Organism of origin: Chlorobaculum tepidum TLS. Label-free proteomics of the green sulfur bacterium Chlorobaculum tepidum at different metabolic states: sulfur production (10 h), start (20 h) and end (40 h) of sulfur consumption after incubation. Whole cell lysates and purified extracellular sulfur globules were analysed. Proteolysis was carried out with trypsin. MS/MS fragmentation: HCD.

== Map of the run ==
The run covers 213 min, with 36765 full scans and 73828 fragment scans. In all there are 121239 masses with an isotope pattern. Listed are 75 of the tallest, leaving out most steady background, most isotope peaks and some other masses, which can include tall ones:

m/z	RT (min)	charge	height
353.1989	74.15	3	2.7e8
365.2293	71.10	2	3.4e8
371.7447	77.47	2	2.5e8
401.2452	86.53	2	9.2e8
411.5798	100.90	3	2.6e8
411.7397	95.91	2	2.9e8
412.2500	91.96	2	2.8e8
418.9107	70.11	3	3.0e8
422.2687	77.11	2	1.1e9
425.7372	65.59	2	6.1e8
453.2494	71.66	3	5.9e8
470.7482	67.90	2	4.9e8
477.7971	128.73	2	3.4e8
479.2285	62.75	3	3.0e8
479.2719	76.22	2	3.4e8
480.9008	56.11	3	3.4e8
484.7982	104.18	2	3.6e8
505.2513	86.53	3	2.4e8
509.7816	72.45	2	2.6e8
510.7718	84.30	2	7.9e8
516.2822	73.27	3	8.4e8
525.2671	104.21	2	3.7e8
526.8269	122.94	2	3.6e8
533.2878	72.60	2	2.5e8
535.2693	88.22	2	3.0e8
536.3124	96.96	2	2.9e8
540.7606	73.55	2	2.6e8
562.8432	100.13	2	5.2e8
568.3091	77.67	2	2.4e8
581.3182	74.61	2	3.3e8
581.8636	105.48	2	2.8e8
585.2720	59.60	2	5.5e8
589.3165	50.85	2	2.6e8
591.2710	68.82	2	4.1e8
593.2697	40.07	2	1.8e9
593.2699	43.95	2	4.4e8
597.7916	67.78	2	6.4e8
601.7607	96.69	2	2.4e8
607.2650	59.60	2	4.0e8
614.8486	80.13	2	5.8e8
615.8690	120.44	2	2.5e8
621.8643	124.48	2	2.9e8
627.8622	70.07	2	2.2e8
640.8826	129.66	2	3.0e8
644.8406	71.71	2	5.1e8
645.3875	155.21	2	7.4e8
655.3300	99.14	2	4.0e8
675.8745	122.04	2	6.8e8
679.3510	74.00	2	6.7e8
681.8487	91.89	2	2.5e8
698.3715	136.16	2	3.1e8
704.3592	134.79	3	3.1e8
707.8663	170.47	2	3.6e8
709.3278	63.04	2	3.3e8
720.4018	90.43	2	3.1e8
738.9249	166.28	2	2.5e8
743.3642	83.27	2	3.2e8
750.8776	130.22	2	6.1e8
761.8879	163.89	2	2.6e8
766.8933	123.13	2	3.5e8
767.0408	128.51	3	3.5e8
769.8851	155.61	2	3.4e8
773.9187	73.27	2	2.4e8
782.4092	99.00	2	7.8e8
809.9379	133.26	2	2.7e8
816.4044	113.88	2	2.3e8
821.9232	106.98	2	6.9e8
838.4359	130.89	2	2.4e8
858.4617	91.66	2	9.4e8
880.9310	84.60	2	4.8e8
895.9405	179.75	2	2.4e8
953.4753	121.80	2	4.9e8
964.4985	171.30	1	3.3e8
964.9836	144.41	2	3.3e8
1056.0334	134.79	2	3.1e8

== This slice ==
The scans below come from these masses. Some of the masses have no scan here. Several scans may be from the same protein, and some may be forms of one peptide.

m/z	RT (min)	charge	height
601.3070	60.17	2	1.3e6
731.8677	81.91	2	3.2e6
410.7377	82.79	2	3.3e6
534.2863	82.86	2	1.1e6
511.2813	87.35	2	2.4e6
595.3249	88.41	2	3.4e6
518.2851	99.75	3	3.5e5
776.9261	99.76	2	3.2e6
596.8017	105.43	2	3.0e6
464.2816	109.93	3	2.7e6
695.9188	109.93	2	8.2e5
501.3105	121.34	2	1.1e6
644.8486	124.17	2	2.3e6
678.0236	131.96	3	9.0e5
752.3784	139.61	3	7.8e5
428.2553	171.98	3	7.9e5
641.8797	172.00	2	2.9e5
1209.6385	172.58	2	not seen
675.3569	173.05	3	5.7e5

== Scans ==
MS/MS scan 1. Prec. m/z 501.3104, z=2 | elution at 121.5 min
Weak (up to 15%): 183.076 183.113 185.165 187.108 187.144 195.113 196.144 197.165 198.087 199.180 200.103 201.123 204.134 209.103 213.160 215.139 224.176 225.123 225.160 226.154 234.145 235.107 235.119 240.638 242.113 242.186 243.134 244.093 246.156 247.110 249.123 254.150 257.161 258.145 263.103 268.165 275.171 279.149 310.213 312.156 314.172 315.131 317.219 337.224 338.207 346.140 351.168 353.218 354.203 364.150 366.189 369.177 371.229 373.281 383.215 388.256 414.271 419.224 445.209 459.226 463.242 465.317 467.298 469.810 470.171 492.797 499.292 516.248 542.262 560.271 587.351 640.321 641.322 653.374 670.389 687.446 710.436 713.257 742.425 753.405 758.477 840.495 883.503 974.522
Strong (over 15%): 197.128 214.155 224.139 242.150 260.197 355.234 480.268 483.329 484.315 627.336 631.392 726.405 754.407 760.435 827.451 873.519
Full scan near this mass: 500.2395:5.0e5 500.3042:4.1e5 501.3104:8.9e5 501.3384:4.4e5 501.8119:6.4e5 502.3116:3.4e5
Peak assignments: 631.39 = y5 | 760.44 = y6 | 873.52 = y7 | 242.19 = b2 | 371.23 = b3 | 257.16 = y2-NH3 | 467.30 = y4-NH3 | 742.43 = y6-H2O | 224.18 = b2-H2O | 225.16 = b2-NH3 | 353.22 = b3-H2O | 354.20 = b3-NH3 | 492.80 = p-NH3++ | 310.21 = internal PLV
Candidate: KLEFPLVR 0.98
Another precursor seems to contribute: ASGPVDFTVFPHAR (3+, m/z 500.93): 246.16 = y2 | 383.22 = y3 | 480.27 = y4 | 627.34 = y5 | 726.41 = y6 | 827.45 = y7 | 974.52 = y8

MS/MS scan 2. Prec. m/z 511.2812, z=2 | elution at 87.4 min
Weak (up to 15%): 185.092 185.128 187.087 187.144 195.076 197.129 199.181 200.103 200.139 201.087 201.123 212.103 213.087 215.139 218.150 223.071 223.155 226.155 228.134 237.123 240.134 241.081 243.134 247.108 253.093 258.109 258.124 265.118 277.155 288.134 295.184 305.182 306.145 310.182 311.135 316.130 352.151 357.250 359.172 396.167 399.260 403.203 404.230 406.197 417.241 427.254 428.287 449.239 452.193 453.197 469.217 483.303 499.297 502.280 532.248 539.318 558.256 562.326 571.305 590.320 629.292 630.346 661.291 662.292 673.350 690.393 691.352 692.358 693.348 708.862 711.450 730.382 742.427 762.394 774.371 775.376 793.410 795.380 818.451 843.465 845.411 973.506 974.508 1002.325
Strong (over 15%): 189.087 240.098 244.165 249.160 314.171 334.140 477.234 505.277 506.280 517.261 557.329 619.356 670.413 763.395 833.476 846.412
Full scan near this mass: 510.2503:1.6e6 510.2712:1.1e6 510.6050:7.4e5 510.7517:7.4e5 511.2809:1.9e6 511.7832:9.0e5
Peak assignments: 244.17 = y2 | 357.25 = y3 | 428.29 = y4 | 557.33 = y5 | 670.41 = y6 | 833.48 = y7 | 417.24 = y7++ | 189.09 = b2 | 352.15 = b3 | 226.16 = y2-H2O | 539.32 = y5-H2O | 334.14 = b3-H2O | 502.28 = p-H2O++ | 406.20 = internal YIE | 477.23 = internal YIEA
Candidate: STYIEALPK 0.99
Another precursor seems to contribute: IAEIEKALEENNR (3+, m/z 510.27): 185.13 = b2 | 314.17 = b3 | 403.20 = y3 | 427.25 = b4 | 532.25 = y4 | 661.29 = y5 | 774.37 = y6 | 845.41 = y7 | 973.51 = y8

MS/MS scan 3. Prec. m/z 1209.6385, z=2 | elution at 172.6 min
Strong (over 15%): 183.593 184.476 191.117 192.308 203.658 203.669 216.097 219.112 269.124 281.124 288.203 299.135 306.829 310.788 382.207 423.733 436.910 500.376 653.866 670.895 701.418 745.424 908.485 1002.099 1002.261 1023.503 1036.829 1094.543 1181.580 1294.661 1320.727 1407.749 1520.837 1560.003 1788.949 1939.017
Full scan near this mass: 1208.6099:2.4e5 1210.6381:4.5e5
Peak assignments: 288.20 = y2 | 745.42 = y6 | 908.49 = y7 | 1023.50 = y8 | 1094.54 = y9 | 1181.58 = y10 | 1294.66 = y11 | 1407.75 = y12 | 1520.84 = y13 | 1788.95 = y16 | 219.11 = b2 | 191.12 = a2 | 216.10 = internal SQ | 269.12 = internal NPG | 281.12 = internal PSN-H2O | 299.14 = internal PSN | 382.21 = internal PGNL
Candidate: AFIPSNPGNLLLSADYSQIELR 0.99

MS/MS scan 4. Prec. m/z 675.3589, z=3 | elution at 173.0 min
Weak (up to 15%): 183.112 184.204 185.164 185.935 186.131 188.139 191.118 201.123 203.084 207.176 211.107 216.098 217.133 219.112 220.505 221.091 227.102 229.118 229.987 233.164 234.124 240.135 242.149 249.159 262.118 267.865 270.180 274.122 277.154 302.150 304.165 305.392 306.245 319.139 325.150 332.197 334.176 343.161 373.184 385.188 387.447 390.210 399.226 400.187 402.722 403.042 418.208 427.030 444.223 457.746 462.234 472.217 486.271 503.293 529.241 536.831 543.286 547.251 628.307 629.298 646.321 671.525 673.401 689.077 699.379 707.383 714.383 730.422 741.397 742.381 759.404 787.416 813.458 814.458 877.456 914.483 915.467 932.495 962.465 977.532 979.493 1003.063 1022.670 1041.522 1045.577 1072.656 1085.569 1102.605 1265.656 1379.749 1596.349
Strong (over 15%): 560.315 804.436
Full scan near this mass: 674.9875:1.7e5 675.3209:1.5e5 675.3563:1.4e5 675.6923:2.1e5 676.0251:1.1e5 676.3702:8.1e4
Peak assignments: 390.21 = y3 | 503.29 = y4 | 560.32 = y5 | 707.38 = y6 | 804.44 = y7 | 402.72 = y7++ | 932.50 = y8 | 1045.58 = y9 | 1102.61 = y10 | 1265.66 = y11 | 229.12 = b2 | 343.16 = b3 | 547.25 = b5 | 646.32 = b6 | 759.40 = b7 | 979.49 = b9 | 373.18 = y3-NH3 | 486.27 = y4-NH3 | 543.29 = y5-NH3 | 787.42 = y7-NH3 | 914.48 = y8-H2O | 915.47 = y8-NH3 | 457.75 = y8-H2O++ | 1085.57 = y10-NH3 | 211.11 = b2-H2O | 325.15 = b3-H2O | 472.22 = b4-H2O | 529.24 = b5-H2O | 628.31 = b6-H2O | 629.30 = b6-NH3 | 741.40 = b7-H2O | 742.38 = b7-NH3 | 962.47 = b9-NH3 | 201.12 = a2 | 216.10 = internal SQ | 221.09 = internal YG | 234.12 = internal NF-CO | 242.15 = internal IQ | 249.16 = internal LY-CO | 262.12 = internal NF | 270.18 = internal GVL | 277.15 = internal LY | 302.15 = internal PFG | 304.17 = internal FGV | 319.14 = internal NFG | 334.18 = internal LYG | 418.21 = internal VNFG | 462.23 = internal YGIQ
Candidate: EVNFGVLYGIQPFGLSQR 0.99

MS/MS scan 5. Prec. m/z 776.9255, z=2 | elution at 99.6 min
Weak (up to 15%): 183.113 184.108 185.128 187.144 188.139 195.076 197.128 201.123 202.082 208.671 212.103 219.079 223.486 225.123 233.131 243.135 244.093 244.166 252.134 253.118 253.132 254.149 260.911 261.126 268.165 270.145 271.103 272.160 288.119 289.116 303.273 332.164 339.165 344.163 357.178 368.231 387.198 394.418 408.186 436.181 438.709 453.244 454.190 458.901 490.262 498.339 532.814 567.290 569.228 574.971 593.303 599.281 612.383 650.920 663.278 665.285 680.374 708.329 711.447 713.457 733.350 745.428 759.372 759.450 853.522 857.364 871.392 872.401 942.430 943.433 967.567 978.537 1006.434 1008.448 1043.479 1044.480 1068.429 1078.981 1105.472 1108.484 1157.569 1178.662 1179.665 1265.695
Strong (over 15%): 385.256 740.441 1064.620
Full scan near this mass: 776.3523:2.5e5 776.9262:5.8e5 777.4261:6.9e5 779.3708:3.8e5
Peak assignments: 385.26 = y3 | 498.34 = y4 | 612.38 = y5 | 740.44 = y6 | 853.52 = y7 | 967.57 = y8 | 1064.62 = y9 | 532.81 = y9++ | 1178.66 = y10 | 1265.70 = y11 | 201.12 = b2 | 368.23 = y3-NH3 | 183.11 = b2-H2O | 270.15 = b3-H2O | 357.18 = b4-H2O | 184.11 = internal NP-CO | 202.08 = internal SN | 212.10 = internal NP | 271.10 = internal SSN-H2O | 289.12 = internal SSN | 453.24 = internal PNLQ | 567.29 = internal PNLQN | 680.37 = internal PNLQNI | 1179.67 = y10 isotope
Candidate: LSSSNPNLQNIPIR 0.99

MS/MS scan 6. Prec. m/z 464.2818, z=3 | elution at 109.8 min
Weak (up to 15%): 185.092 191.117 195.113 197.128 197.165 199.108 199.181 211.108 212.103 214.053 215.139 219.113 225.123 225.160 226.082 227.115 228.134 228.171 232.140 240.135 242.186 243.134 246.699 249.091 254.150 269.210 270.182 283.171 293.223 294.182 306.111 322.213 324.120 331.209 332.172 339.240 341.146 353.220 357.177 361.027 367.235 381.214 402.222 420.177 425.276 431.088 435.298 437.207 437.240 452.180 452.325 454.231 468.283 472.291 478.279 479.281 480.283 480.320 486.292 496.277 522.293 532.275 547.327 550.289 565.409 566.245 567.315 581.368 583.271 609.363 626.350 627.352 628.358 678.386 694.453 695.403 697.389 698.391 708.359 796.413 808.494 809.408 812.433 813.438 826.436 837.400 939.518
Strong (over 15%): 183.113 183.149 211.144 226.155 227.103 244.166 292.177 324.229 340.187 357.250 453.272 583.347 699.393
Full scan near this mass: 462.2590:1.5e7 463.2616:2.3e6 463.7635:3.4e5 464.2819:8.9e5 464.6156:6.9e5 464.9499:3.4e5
Peak assignments: 244.17 = y2 | 357.25 = y3 | 486.29 = y4 | 583.35 = y5 | 292.18 = y5++ | 697.39 = y6 | 826.44 = y7 | 939.52 = y8 | 242.19 = b2 | 339.24 = b3 | 452.33 = b4 | 565.41 = b5 | 694.45 = b6 | 808.49 = b7 | 226.16 = y2-H2O | 468.28 = y4-H2O | 283.17 = y5-H2O++ | 809.41 = y7-NH3 | 225.16 = b2-NH3 | 322.21 = b3-NH3 | 435.30 = b4-NH3 | 324.23 = internal PLL | 340.19 = internal PEI | 341.15 = internal ENP | 357.18 = internal LEN | 437.24 = internal PEIP | 453.27 = internal PLLE | 454.23 = internal LENP | 567.32 = internal PLLEN
Candidate: LKPLLENPEIPK 0.99

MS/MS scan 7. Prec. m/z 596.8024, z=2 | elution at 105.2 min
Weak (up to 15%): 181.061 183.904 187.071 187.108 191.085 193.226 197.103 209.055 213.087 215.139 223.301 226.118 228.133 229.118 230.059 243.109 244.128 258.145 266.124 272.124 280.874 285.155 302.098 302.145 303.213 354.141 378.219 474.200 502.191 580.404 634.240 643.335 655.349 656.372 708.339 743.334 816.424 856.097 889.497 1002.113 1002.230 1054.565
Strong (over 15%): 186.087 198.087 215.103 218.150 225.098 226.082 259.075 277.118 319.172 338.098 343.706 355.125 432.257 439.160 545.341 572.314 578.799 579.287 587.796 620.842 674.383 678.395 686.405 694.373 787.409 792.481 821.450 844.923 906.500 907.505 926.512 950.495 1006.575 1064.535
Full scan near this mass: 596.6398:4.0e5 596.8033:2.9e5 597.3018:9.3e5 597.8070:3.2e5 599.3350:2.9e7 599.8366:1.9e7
Peak assignments: 319.17 = y3 | 432.26 = y4 | 545.34 = y5 | 674.38 = y6 | 821.45 = y7 | 950.50 = y8 | 1064.54 = y9 | 243.11 = b2 | 302.15 = y3-NH3 | 656.37 = y6-H2O | 225.10 = b2-H2O | 226.08 = b2-NH3 | 354.14 = b3-H2O | 355.13 = b3-NH3 | 502.19 = b4-NH3 | 743.33 = b6-H2O | 587.80 = p-H2O++ | 258.15 = internal LGS | 277.12 = internal EF
Candidate: QNEFELLGSR 0.99

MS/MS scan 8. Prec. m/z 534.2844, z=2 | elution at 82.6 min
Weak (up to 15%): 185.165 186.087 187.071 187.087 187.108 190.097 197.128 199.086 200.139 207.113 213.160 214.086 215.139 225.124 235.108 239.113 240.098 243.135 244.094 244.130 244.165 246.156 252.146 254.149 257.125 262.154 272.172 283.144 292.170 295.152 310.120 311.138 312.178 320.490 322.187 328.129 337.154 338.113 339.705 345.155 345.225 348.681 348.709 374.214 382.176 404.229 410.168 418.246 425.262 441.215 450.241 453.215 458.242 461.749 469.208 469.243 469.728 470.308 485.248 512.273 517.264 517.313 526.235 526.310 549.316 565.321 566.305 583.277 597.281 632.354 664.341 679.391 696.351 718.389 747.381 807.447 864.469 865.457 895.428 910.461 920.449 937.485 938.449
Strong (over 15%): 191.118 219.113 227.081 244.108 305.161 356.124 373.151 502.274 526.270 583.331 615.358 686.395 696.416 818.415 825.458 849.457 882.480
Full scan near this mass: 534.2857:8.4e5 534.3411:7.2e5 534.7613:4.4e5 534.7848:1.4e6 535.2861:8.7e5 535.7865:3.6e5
Peak assignments: 246.16 = y2 | 374.21 = y3 | 502.27 = y4 | 615.36 = y5 | 686.40 = y6 | 849.46 = y7 | 219.11 = b2 | 382.18 = b3 | 453.22 = b4 | 485.25 = y4-NH3 | 191.12 = a2
Candidate: AFYALQQAR 0.99
Another precursor seems to contribute: WGEIGTLHR (2+, m/z 534.78): 244.11 = b2 | 312.18 = y2 | 373.15 = b3 | 425.26 = y3 | 526.31 = y4 | 583.33 = y5 | 696.42 = y6 | 825.46 = y7 | 882.48 = y8

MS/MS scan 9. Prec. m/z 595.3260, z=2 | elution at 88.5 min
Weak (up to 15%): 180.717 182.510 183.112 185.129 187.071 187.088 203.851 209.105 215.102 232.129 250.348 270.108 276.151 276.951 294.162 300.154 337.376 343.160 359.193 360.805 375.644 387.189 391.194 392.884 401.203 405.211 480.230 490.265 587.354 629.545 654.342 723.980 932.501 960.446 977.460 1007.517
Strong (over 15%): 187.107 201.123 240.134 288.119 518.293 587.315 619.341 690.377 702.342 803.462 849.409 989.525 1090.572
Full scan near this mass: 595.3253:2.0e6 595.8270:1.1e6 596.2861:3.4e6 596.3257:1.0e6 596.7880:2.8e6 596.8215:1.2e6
Peak assignments: 405.21 = y3 | 518.29 = y4 | 619.34 = y5 | 690.38 = y6 | 803.46 = y7 | 932.50 = y8 | 989.53 = y9 | 1090.57 = y10 | 201.12 = b2 | 387.19 = b4 | 183.11 = b2-H2O | 240.13 = b3-H2O | 654.34 = b7-H2O | 359.19 = a4 | 185.13 = internal LA | 187.07 = internal GE | 270.11 = internal TGE-H2O | 288.12 = internal TGE | 300.15 = internal GEL | 401.20 = internal TGEL
Candidate: VTGELATLTER 0.99
Another precursor seems to contribute: DVQFDPVTDR (2+, m/z 596.29): 215.10 = b2 | 343.16 = b3 | 391.19 = y3 | 490.27 = y4 | 587.32 = y5 | 702.34 = y6 | 849.41 = y7

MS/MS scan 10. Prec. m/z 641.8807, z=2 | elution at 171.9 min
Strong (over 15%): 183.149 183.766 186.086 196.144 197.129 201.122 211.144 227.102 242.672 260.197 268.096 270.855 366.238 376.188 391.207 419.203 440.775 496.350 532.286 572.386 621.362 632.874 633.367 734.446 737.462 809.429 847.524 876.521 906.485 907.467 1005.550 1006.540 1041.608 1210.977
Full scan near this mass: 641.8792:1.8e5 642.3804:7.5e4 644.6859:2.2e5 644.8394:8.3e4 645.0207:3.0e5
Peak assignments: 260.20 = y2 | 621.36 = y5 | 734.45 = y6 | 847.52 = y7 | 1041.61 = y9 | 419.20 = b4-NH3 | 532.29 = b5-NH3 | 906.49 = b8-H2O | 907.47 = b8-NH3 | 1005.55 = b9-H2O | 1006.54 = b9-NH3 | 632.87 = p-H2O++ | 633.37 = p-NH3++ | 376.19 = internal LFD
Candidate: QLGHILFDVLK 0.99

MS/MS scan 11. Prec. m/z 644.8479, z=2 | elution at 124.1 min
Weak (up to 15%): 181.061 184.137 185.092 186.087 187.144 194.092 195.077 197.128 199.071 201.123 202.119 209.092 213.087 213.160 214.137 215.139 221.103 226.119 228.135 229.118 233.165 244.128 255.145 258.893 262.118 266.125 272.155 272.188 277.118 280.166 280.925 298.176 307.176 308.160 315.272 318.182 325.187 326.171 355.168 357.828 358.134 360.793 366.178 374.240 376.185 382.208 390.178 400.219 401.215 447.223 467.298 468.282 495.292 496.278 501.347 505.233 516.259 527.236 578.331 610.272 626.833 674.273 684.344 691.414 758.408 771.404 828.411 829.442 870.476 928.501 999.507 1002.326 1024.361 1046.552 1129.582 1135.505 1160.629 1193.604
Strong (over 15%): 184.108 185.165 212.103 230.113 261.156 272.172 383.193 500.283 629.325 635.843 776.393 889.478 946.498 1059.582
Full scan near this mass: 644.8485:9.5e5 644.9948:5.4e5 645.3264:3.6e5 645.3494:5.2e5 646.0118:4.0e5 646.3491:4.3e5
Peak assignments: 272.17 = y2 | 401.22 = y3 | 500.28 = y4 | 629.33 = y5 | 776.39 = y6 | 889.48 = y7 | 946.50 = y8 | 1059.58 = y9 | 1160.63 = y10 | 230.11 = b2 | 400.22 = b4 | 255.15 = y2-NH3 | 212.10 = b2-H2O | 213.09 = b2-NH3 | 325.19 = b3-H2O | 326.17 = b3-NH3 | 382.21 = b4-H2O | 383.19 = b4-NH3 | 495.29 = b5-H2O | 496.28 = b5-NH3 | 771.40 = b7-H2O | 870.48 = b8-H2O | 999.51 = b9-H2O | 202.12 = a2 | 635.84 = p-H2O++ | 187.14 = internal TI-CO | 197.13 = internal TI-H2O | 201.12 = internal EV-CO | 215.14 = internal TI | 229.12 = internal EV | 277.12 = internal FE | 318.18 = internal GIF | 376.19 = internal FEV | 447.22 = internal GIFE | 505.23 = internal FEVE
Candidate: QTIGIFEVEPR 0.99
Another precursor seems to contribute: VIFNQHM(+15.99)PEEIGFINK (3+, m/z 644.66): 213.16 = b2 | 261.16 = y2 | 374.24 = y3 | 578.33 = y5 | 691.41 = y6 | 1046.55 = y9

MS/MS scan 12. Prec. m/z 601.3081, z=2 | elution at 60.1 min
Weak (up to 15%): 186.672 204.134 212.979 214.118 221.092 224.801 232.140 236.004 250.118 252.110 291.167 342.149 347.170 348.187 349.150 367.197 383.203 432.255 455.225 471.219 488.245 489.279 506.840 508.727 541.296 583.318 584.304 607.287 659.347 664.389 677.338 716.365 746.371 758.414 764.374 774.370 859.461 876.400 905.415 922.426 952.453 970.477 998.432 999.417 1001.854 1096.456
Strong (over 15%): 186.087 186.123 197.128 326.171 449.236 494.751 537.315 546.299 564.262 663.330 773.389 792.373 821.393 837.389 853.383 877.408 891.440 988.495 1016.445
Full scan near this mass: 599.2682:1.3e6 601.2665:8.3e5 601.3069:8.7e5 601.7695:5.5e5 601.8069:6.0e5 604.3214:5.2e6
Peak assignments: 204.13 = y2 | 291.17 = y3 | 348.19 = y4 | 449.24 = y5 | 564.26 = y6 | 663.33 = y7 | 792.37 = y8 | 891.44 = y9 | 988.50 = y10 | 494.75 = y10++ | 214.12 = b2 | 970.48 = y10-H2O | 186.12 = a2 | 197.13 = internal VP | 326.17 = internal PVE
Candidate: NVPVEVDTGSGK 0.99

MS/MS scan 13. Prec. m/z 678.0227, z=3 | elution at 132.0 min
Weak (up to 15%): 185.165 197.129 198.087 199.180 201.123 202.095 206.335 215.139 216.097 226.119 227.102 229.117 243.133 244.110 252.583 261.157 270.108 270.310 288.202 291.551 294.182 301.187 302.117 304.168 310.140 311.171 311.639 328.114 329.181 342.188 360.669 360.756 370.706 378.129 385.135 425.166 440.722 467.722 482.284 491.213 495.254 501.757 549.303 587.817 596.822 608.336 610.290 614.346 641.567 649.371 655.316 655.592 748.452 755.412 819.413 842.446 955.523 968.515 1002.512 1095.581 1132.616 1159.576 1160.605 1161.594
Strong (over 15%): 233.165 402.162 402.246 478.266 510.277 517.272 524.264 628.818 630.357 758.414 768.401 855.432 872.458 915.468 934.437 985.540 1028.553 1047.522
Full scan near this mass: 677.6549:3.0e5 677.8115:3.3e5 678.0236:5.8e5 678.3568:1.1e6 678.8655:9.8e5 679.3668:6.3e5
Peak assignments: 288.20 = y2 | 402.25 = y3 | 517.27 = y4 | 630.36 = y5 | 758.41 = y6 | 872.46 = y7 | 985.54 = y8 | 342.19 = b3 | 510.28 = b5 | 304.17 = b6++ | 819.41 = b8 | 934.44 = b9 | 467.72 = b9++ | 1047.52 = b10 | 524.26 = b10++ | 1160.61 = b11 | 370.71 = y6-H2O++ | 855.43 = y7-NH3 | 968.52 = y8-NH3 | 628.82 = b12-H2O++ | 482.28 = a5 | 1132.62 = a11 | 201.12 = internal DL-CO | 229.12 = internal DL | 310.14 = internal PPD | 328.11 = internal PDD | 425.17 = internal PPDD
Candidate: ANRPAPPDDLINQLDNIR 0.99
Another precursor seems to contribute: VPGM(+15.99)LSFLAYNK (2+, m/z 678.35): 197.13 = b2 | 261.16 = y2 | 495.25 = y4 | 608.34 = y5 | 755.41 = y6 | 955.52 = y8 | 1159.58 = y10

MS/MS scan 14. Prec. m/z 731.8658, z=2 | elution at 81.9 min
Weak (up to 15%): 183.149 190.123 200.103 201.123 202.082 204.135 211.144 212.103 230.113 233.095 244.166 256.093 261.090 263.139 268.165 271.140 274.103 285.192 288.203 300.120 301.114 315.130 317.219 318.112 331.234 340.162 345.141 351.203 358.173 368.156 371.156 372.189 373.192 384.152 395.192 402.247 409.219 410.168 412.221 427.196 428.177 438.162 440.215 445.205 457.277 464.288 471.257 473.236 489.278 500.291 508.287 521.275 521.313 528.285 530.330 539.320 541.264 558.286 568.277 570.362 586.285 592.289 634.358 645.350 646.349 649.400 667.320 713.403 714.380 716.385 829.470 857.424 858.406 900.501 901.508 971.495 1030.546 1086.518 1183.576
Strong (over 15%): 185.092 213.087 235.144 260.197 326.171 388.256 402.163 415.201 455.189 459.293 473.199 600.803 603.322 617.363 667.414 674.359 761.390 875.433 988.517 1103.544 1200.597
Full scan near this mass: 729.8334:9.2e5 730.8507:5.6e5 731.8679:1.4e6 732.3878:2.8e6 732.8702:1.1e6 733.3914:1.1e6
Peak assignments: 288.20 = y2 | 402.25 = y3 | 489.28 = y4 | 603.32 = y5 | 674.36 = y6 | 761.39 = y7 | 875.43 = y8 | 988.52 = y9 | 1103.54 = y10 | 1200.60 = y11 | 600.80 = y11++ | 263.14 = b2 | 857.42 = y8-H2O | 858.41 = y8-NH3 | 971.50 = y9-NH3 | 1086.52 = y10-NH3 | 1183.58 = y11-NH3 | 592.29 = y11-NH3++ | 235.14 = a2 | 326.17 = internal PDL | 440.22 = internal PDLN
Candidate: YVPDLNSANSNIR 0.99

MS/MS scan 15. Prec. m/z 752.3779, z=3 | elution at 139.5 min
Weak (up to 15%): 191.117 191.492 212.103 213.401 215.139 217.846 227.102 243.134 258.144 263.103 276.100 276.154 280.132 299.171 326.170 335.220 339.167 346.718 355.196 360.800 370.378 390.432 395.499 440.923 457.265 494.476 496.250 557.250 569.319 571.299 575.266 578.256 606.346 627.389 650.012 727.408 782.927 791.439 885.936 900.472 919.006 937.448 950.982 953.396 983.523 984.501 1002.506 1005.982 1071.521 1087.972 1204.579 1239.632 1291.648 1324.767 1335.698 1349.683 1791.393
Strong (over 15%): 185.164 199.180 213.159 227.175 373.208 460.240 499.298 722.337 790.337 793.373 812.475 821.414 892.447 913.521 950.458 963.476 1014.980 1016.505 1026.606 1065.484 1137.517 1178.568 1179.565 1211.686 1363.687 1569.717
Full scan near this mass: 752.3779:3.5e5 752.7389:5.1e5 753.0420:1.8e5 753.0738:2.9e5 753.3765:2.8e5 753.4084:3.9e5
Peak assignments: 276.15 = y2 | 373.21 = y3 | 460.24 = y4 | 575.27 = y5 | 722.34 = y6 | 793.37 = y7 | 892.45 = y8 | 963.48 = y9 | 1239.63 = y11 | 885.94 = y15++ | 950.46 = y16++ | 1014.98 = y17++ | 1071.52 = y18++ | 227.18 = b2 | 1016.51 = b8 | 1179.57 = b9 | 1363.69 = b11 | 258.14 = y2-H2O | 355.20 = y3-H2O | 557.25 = y5-H2O | 1005.98 = y17-H2O++ | 199.18 = a2 | 1335.70 = a11 | 215.14 = internal IE-CO | 227.10 = internal PE | 243.13 = internal IE | 263.10 = internal FD | 578.26 = internal EEYR
Candidate: IIEEYRPDYLAVAFDSPEK 0.99
Another precursor seems to contribute: LLETAM(+15.99)QELGQITGQKPQVR (3+, m/z 752.74): 457.27 = b4 | 499.30 = y4 | 627.39 = y5 | 812.48 = y7 | 913.52 = y8 | 1026.61 = y9 | 1211.69 = y11 | 1324.77 = y12

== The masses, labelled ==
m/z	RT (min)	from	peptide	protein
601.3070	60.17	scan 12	NVPVEVDTGSGK	polA
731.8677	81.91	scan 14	YVPDLNSANSNIR	polA
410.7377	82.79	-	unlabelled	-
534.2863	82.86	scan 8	AFYALQQAR	polA
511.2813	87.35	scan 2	STYIEALPK	polA
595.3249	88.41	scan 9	VTGELATLTER	polA
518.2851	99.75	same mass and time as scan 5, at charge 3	LSSSNPNLQNIPIR	polA
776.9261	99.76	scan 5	LSSSNPNLQNIPIR	polA
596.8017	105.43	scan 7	QNEFELLGSR	polA
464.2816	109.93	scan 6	LKPLLENPEIPK	polA
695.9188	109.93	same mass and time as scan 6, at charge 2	LKPLLENPEIPK	polA
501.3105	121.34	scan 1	KLEFPLVR	polA
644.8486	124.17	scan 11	QTIGIFEVEPR	polA
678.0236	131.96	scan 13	ANRPAPPDDLINQLDNIR	polA
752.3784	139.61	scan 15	IIEEYRPDYLAVAFDSPEK	polA
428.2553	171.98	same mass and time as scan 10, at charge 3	QLGHILFDVLK	polA
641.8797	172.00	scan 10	QLGHILFDVLK	polA
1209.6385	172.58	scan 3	AFIPSNPGNLLLSADYSQIELR	polA
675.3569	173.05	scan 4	EVNFGVLYGIQPFGLSQR	polA

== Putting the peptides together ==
- Scans 1, 2, 3, 4, 5, 6, 7, 8, 9, 10, 11, 12, 13, 14 and 15: 15 peptides of DNA polymerase I (polA, Q8KBW5). These scans cover residues 49-57, 79-97, 109-126, 187-196, 426-437, 502-512, 548-555, 579-589, 605-615, 657-665, 688-701, 711-732, 777-794, 842-854 and 933-944 of its 950 residues.